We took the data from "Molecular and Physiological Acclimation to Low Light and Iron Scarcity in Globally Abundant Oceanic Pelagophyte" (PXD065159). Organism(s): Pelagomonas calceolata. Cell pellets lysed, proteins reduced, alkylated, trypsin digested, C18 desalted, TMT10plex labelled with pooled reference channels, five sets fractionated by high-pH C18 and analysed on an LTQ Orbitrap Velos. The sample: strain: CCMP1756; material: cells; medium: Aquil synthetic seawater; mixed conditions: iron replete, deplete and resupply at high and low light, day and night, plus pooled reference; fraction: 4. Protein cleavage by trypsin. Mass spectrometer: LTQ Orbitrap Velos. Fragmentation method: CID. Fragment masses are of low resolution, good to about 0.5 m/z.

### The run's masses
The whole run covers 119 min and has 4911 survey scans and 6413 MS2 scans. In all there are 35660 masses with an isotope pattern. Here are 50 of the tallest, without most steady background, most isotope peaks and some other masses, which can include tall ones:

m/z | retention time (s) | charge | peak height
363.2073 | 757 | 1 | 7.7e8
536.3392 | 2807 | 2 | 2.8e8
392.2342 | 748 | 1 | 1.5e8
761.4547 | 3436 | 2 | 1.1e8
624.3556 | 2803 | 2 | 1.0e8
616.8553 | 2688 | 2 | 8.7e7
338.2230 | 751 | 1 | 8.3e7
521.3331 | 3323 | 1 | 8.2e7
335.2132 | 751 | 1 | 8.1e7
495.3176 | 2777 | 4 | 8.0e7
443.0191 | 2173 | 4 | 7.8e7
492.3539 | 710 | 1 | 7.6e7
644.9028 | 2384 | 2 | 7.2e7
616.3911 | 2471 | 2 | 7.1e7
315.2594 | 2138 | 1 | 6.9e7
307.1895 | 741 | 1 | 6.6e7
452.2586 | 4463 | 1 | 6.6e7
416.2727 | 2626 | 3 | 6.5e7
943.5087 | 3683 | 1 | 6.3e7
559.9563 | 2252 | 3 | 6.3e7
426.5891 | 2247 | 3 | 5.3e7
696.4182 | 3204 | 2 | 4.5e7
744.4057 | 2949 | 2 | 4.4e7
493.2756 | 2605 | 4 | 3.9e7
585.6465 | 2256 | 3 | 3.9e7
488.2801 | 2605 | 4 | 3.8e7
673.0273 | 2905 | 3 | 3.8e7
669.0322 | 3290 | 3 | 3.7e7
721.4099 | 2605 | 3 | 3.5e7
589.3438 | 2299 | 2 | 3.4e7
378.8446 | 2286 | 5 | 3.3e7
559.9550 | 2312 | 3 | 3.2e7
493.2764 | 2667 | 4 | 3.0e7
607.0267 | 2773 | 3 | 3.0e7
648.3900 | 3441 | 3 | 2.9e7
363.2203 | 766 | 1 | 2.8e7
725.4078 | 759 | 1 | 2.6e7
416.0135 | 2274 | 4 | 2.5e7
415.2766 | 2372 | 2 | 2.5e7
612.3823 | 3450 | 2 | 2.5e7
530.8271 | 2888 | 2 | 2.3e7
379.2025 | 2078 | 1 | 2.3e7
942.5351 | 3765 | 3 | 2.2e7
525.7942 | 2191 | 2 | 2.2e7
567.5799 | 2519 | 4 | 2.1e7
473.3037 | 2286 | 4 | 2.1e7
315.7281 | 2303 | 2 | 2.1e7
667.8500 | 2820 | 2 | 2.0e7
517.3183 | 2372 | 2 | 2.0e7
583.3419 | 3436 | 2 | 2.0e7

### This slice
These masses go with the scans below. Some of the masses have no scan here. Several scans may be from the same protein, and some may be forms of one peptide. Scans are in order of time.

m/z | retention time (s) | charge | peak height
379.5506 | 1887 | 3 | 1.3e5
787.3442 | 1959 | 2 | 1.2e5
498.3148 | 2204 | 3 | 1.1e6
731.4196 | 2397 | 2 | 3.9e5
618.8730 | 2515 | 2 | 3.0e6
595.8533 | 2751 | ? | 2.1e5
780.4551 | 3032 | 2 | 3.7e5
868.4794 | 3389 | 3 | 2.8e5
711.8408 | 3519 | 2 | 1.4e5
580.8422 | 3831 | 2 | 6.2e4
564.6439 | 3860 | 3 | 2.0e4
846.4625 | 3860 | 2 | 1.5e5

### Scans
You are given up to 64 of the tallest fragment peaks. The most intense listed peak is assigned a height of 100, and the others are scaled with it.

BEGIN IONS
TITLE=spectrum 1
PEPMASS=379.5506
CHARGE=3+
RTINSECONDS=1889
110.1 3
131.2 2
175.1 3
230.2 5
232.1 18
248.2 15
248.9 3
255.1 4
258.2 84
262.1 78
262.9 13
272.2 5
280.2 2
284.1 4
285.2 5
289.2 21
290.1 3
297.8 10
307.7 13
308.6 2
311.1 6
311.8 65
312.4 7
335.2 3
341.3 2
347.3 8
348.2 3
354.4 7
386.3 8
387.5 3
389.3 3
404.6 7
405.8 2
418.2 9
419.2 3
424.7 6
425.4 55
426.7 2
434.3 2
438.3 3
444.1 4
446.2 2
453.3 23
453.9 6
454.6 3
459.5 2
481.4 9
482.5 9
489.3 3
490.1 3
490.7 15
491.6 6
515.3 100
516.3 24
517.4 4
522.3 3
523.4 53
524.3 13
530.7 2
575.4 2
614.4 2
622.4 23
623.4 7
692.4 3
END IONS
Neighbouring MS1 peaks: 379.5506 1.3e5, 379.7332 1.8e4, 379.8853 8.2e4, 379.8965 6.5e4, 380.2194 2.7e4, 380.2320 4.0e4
Peak labels:
mz,ion
175.1,y1+ +R
232.1,y2+ +G
347.3,y3+ +D
418.2,y4+ +A
515.3,y5+ +P
258.2,y5++
614.4,y6+ +V
307.7,y6++
425.4,y8++ +VH
386.3,b2+ +[TMT6plex]-GV
523.4,b3+ +H
262.1,b3++
622.4,b4+ +V
311.8,b4++
453.3,b7++ +PAD
110.1,immonium H
419.2,y4+ iso1
516.3,y5+ iso1
524.3,b3+ iso1
623.4,b4+ iso1
Match: [TMT6plex]-GVHVPADGR
ID confidence: 0.99

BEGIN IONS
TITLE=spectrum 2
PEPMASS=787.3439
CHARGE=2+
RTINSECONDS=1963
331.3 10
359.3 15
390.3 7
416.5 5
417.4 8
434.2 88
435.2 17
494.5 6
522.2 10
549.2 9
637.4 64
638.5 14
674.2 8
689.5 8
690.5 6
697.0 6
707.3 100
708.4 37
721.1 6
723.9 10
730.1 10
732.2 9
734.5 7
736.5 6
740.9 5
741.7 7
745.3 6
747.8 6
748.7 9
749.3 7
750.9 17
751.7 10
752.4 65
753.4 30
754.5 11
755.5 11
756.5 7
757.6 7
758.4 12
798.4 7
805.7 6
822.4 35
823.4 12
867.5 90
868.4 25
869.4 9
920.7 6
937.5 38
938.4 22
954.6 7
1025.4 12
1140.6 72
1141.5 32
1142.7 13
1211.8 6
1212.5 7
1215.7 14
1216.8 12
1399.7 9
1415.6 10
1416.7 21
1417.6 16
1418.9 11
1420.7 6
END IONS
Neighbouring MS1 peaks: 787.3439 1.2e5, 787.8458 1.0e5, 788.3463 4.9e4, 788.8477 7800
Peak labels:
mz,ion
434.2,y4+
549.2,y5+ +D
707.3,y7+ +SA
822.4,y8+ +D
937.5,y9+ +D
1215.7,y11+ +YD
359.3,b1+ +[TMT6plex]-E
522.2,b2+ +Y
637.4,b3+ +D
752.4,b4+ +D
867.5,b5+ +D
954.6,b6+ +S
1025.4,b7+ +A
1140.6,b8+ +D
1399.7,b11+ +ATS
417.4,y4-NH3+
689.5,y7-H2O+
734.5,b4-H2O+
331.3,a1+
494.5,a2+
435.2,y4+ iso1
638.5,b3+ iso1
708.4,y7+ iso1
753.4,b4+ iso1
823.4,y8+ iso1
868.4,b5+ iso1
938.4,y9+ iso1
1141.5,b8+ iso1
1216.8,y11+ iso1
Match: [TMT6plex]-EYDDDSADATSR
ID confidence: 0.99

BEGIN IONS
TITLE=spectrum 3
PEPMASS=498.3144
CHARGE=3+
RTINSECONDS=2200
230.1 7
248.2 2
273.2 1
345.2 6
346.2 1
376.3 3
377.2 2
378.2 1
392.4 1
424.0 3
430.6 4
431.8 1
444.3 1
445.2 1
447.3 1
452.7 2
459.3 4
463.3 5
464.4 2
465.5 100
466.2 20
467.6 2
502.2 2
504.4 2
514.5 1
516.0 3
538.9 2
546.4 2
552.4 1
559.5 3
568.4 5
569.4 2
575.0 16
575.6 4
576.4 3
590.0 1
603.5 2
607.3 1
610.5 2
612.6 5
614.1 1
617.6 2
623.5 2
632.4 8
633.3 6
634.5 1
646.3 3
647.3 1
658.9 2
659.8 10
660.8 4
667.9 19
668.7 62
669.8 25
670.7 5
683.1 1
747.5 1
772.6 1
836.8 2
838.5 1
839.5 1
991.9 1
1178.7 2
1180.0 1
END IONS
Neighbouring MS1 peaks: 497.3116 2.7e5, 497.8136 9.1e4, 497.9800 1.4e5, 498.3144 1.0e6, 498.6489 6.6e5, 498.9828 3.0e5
Peak labels:
mz,ion
376.3,y1+ +K[TMT6plex]
463.3,y2+ +S
575.0,y7++
345.2,b1+ +[TMT6plex]-D
459.3,b5++
516.0,b6++ +L
559.5,b7++ +S
464.4,y2+ iso1
Match: [TMT6plex]-DGTK[TMT6plex]GLSK[TMT6plex]
ID confidence: 0.90

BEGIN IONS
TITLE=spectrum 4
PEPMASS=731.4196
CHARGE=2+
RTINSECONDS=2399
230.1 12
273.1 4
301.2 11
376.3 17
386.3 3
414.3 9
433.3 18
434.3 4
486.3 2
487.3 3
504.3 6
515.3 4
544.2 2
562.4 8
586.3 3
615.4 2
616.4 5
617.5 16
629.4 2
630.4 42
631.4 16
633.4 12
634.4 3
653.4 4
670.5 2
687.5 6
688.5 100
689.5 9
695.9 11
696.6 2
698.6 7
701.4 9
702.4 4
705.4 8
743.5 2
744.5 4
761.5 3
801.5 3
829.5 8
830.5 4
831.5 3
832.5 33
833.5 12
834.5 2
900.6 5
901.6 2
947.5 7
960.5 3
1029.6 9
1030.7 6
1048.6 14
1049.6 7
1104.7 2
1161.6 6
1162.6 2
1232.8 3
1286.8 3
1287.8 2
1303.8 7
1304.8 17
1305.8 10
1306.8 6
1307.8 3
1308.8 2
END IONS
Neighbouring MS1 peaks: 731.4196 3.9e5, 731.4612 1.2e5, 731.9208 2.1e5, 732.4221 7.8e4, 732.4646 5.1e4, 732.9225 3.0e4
Peak labels:
mz,ion
376.3,y1+ +K[TMT6plex]
433.3,y2+ +G
562.4,y3+ +E
633.4,y4+ +A
761.5,y5+ +Q
832.5,y6+ +A
947.5,y7+ +D
1048.6,y8+ +T
1161.6,y9+ +I
301.2,b1+ +[TMT6plex]-A
414.3,b2+ +I
515.3,b3+ +T
630.4,b4+ +D
701.4,b5+ +A
829.5,b6+ +Q
900.6,b7+ +A
1029.6,b8+ +E
615.4,y4-H2O+
616.4,y4-NH3+
743.5,y5-H2O+
744.5,y5-NH3+
386.3,a2+
487.3,a3+
801.5,a6+
434.3,y2+ iso1
631.4,b4+ iso1
634.4,y4+ iso1
702.4,b5+ iso1
830.5,b6+ iso1
833.5,y6+ iso1
901.6,b7+ iso1
1049.6,y8+ iso1
1162.6,y9+ iso1
Match: [TMT6plex]-AITDAQAEGK[TMT6plex]
ID confidence: 0.99

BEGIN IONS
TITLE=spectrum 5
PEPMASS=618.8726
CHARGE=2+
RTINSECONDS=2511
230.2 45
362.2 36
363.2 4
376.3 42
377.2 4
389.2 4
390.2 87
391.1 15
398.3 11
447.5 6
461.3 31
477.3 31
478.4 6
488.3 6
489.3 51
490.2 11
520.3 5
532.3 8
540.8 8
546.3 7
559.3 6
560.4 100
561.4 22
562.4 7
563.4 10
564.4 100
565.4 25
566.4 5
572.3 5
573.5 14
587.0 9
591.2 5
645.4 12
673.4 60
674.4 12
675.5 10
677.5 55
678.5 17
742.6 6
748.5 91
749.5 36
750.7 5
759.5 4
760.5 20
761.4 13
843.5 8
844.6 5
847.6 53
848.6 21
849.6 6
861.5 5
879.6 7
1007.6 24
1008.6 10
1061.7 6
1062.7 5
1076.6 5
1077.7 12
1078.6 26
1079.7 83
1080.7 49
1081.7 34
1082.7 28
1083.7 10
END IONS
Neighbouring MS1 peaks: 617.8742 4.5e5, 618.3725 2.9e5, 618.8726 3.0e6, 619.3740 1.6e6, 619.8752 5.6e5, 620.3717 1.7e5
Peak labels:
mz,ion
376.3,y1+ +K[TMT6plex]
477.3,y2+ +T
564.4,y3+ +S
677.5,y4+ +I
748.5,y5+ +A
847.6,y6+ +V
390.2,b1+ +[TMT6plex]-C[Carbamidomethyl]
489.3,b2+ +V
560.4,b3+ +A
673.4,b4+ +I
760.5,b5+ +S
861.5,b6+ +T
546.3,y3-H2O+
843.5,b6-H2O+
362.2,a1+
461.3,a2+
532.3,a3+
645.4,a4+
377.2,y1+ iso1
391.1,b1+ iso1
478.4,y2+ iso1
490.2,b2+ iso1
561.4,b3+ iso1
565.4,y3+ iso1
674.4,b4+ iso1
678.5,y4+ iso1
749.5,y5+ iso1
844.6,b6-H2O+ iso1
848.6,y6+ iso1
Match: [TMT6plex]-C[Carbamidomethyl]VAISTK[TMT6plex]
ID confidence: 0.99

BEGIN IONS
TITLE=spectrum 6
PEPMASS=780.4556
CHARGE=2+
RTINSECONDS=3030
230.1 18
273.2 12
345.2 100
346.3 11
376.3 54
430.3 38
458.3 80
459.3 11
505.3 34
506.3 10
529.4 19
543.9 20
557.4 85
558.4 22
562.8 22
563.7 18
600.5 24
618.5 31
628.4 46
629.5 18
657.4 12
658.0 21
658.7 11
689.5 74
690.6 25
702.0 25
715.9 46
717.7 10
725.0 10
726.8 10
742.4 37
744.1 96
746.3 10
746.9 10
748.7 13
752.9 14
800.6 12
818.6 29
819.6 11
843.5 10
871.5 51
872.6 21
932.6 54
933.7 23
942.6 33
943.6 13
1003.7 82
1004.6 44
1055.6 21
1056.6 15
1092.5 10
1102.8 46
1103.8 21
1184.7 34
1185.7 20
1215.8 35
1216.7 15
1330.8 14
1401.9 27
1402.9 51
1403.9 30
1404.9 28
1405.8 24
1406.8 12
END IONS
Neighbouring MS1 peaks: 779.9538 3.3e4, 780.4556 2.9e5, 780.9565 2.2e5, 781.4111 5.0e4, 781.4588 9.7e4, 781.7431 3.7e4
Peak labels:
mz,ion
376.3,y1+ +K[TMT6plex]
505.3,y2+ +E
618.5,y3+ +L
689.5,y4+ +A
818.6,y5+ +E
932.6,y6+ +N
1003.7,y7+ +A
1102.8,y8+ +V
1215.8,y9+ +I
345.2,b1+ +[TMT6plex]-D
458.3,b2+ +I
557.4,b3+ +V
628.4,b4+ +A
742.4,b5+ +N
871.5,b6+ +E
942.6,b7+ +A
1055.6,b8+ +L
1184.7,b9+ +E
430.3,a2+
529.4,a3+
843.5,a6+
600.5,a4+ or y3-H2O+
459.3,b2+ iso1
506.3,y2+ iso1
558.4,b3+ iso1
629.5,b4+ iso1
690.6,y4+ iso1
819.6,y5+ iso1
872.6,b6+ iso1
933.7,y6+ iso1
943.6,b7+ iso1
1004.6,y7+ iso1
1056.6,b8+ iso1
1103.8,y8+ iso1
1185.7,b9+ iso1
1216.7,y9+ iso1
Match: [TMT6plex]-DIVANEALEK[TMT6plex]
ID confidence: 0.99

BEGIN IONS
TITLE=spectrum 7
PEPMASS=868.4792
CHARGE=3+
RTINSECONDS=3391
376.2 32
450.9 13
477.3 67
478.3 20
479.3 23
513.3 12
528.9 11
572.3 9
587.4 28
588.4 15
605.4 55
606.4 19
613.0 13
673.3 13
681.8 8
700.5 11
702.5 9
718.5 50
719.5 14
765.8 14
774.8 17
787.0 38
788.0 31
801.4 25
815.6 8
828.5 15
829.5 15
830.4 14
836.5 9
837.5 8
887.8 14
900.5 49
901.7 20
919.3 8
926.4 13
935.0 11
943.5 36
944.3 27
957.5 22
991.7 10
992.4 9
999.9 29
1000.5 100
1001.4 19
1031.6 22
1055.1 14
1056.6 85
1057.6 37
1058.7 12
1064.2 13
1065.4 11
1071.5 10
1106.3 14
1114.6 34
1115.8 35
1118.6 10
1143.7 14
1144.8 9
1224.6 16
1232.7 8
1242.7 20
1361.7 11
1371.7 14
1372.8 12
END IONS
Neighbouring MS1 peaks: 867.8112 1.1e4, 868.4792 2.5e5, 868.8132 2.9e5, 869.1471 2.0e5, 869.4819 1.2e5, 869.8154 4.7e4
Peak labels:
mz,ion
376.2,y1+ +K[TMT6plex]
477.3,y2+ +T
605.4,y3+ +Q
718.5,y4+ +L
1031.6,y7+ +GQQ
1118.6,y8+ +S
1232.7,y9+ +N
1361.7,y10+ +E
513.3,b3+ +[TMT6plex]-AIV
673.3,b4+ +C[Carbamidomethyl]
801.4,b5+ +Q
900.5,b6+ +V
957.5,b7+ +G
1056.6,b8+ +V
1143.7,b9+ +S
1242.7,b10+ +V
1371.7,b11+ +E
787.0,b13++ +NS
943.5,b16++ +GQQ
1064.2,b18++ +LQ
1114.6,b19++ +T
587.4,y3-H2O+
700.5,y4-H2O+
828.5,y5-H2O+
829.5,y5-NH3+
613.0,b10-H2O++
1055.1,b18-H2O++
478.3,y2+ iso1
606.4,y3+ iso1
719.5,y4+ iso1
901.7,b6+ iso1
1057.6,b8+ iso1
1144.8,b9+ iso1
1372.8,b11+ iso1
Match: [TMT6plex]-AIVC[Carbamidomethyl]QVGVSVENSGQQLQTK[TMT6plex]
ID confidence: 0.99

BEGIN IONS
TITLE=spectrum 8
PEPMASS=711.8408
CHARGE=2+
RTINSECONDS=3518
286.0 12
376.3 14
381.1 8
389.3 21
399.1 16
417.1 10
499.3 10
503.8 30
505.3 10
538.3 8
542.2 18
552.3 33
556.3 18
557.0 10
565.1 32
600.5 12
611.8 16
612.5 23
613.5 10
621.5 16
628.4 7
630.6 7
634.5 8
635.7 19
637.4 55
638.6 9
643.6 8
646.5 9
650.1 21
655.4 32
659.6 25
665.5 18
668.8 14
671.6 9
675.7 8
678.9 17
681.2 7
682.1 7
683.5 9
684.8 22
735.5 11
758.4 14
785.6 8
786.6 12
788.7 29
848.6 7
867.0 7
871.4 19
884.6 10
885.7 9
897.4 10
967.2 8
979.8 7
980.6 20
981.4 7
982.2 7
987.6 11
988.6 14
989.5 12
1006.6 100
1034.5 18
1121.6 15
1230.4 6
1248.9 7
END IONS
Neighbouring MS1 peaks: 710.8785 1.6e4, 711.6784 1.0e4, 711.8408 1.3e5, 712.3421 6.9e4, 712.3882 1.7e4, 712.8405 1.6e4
Peak labels:
mz,ion
552.3,y4+
665.5,y5+ +L
1006.6,y8+ +PDE
503.8,y8++
1121.6,y9+ +D
611.8,y10++ +T
655.4,y11++ +S
417.1,b4+
758.4,b7+ +PDE
871.4,b8+ +L
1034.5,b9+ +Y
988.6,y8-H2O+
389.3,y3+ or a4+
Match: [Acetyl]-ASTDPDELYTLR
ID confidence: 0.99

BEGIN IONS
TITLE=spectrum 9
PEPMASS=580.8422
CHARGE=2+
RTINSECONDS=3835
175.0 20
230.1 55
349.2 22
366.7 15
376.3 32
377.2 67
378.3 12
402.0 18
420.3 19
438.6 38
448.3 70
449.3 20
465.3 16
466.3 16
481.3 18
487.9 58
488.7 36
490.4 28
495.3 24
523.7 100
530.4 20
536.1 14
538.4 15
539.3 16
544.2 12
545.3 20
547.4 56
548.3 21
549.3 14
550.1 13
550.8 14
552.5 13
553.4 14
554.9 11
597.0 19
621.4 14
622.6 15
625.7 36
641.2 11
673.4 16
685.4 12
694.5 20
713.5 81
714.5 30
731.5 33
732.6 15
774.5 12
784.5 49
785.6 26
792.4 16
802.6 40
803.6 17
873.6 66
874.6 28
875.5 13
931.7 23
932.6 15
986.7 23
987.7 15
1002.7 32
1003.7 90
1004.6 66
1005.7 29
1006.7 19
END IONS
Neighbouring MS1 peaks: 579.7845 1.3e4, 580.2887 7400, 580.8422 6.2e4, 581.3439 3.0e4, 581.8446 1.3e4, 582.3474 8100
Peak labels:
mz,ion
713.5,y6+
784.5,y7+ +A
377.2,b1+ +[TMT6plex]-F
448.3,b2+ +A
545.3,b3+ +P
731.5,b4+ +W
802.6,b5+ +A
873.6,b6+ +A
986.7,b7+ +L
420.3,a2+
774.5,a5+
378.3,b1+ iso1
449.3,b2+ iso1
714.5,y6+ iso1
732.6,b4+ iso1
785.6,y7+ iso1
803.6,b5+ iso1
874.6,b6+ iso1
987.7,b7+ iso1
Match: [TMT6plex]-FAPWAALR
ID confidence: 0.95

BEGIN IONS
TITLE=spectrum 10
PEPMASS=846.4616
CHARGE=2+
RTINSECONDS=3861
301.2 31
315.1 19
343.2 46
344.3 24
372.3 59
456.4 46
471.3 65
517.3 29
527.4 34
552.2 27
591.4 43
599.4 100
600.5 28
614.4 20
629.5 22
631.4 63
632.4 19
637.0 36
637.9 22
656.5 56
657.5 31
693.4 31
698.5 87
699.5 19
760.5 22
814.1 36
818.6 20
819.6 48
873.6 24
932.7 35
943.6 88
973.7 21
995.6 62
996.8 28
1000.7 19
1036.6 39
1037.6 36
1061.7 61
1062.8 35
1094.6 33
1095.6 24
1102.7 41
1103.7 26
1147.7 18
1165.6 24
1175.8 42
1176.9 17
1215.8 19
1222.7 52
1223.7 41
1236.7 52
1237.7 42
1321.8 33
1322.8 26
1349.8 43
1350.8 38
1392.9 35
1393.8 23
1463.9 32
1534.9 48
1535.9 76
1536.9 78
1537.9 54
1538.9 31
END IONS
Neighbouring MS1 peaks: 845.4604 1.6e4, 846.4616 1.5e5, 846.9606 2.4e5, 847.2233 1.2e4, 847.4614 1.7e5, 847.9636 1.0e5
Peak labels:
mz,ion
517.3,y5+
631.4,y6+ +N
760.5,y7+ +E
873.6,y8+ +L
1036.6,y9+ +Y
1165.6,y10+ +E
1236.7,y11+ +A
1349.8,y12+ +L
343.2,b1+ +[TMT6plex]-L
456.4,b2+ +L
527.4,b3+ +A
656.5,b4+ +E
819.6,b5+ +Y
932.7,b6+ +L
1061.7,b7+ +E
1175.8,b8+ +N
614.4,y6-NH3+
1147.7,a8+ or y10-H2O+
632.4,y6+ iso1
657.5,b4+ iso1
1062.8,b7+ iso1
1176.9,b8+ iso1
1237.7,y11+ iso1
1350.8,y12+ iso1
Match: [TMT6plex]-LLAEYLENPSGTR
ID confidence: 0.99

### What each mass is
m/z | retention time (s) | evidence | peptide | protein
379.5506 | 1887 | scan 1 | [TMT6plex]-GVHVPADGR | GTP cyclohydrolase II (A0A8J2T0R7)
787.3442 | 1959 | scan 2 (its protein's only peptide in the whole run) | [TMT6plex]-EYDDDSADATSR | non-specific serine/threonine protein kinase (A0A8J2SNY9) (rests on one peptide)
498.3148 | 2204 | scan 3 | [TMT6plex]-DGTK[TMT6plex]GLSK[TMT6plex] | H(+)-exporting diphosphatase (A0A7S3ZRK8)
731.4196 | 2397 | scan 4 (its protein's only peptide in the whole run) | [TMT6plex]-AITDAQAEGK[TMT6plex] | Uncharacterized protein (A0A8J2WVK0) (rests on one peptide)
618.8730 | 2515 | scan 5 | [TMT6plex]-C[Carbamidomethyl]VAISTK[TMT6plex] | H(+)-exporting diphosphatase (A0A7S3ZRK8)
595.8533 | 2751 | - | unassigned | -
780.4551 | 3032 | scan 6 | [TMT6plex]-DIVANEALEK[TMT6plex] | GTP cyclohydrolase II (A0A8J2T0R7)
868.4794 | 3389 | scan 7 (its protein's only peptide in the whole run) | [TMT6plex]-AIVC[Carbamidomethyl]QVGVSVENSGQQLQTK[TMT6plex] | Uncharacterized protein (A0A7S3ZJZ7) (rests on one peptide)
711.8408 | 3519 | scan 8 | [Acetyl]-ASTDPDELYTLR | Coatomer subunit epsilon (A0A7S4A6L7)
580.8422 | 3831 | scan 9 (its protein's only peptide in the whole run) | [TMT6plex]-FAPWAALR | Uncharacterized protein (A0A8J2WY87) (rests on one peptide)
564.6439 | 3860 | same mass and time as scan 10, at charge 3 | [TMT6plex]-LLAEYLENPSGTR | Coatomer subunit epsilon (A0A7S4A6L7)
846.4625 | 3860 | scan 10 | [TMT6plex]-LLAEYLENPSGTR | Coatomer subunit epsilon (A0A7S4A6L7)

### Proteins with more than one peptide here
- Scans 1 and 6: 2 peptides of GTP cyclohydrolase II (PECAL_6P18110, A0A8J2T0R7). These scans cover residues 327-335 and 489-498 of its 980 residues.
- Scans 3 and 5: 2 peptides of H(+)-exporting diphosphatase (PCAL00307_LOCUS7108, A0A7S3ZRK8). These scans cover residues 611-617 and 681-688 of its 810 residues.
- Scans 8 and 10: 2 peptides of Coatomer subunit epsilon (PCAL00307_LOCUS20801, A0A7S4A6L7). These scans cover residues 2-13 and 76-88 of its 314 residues.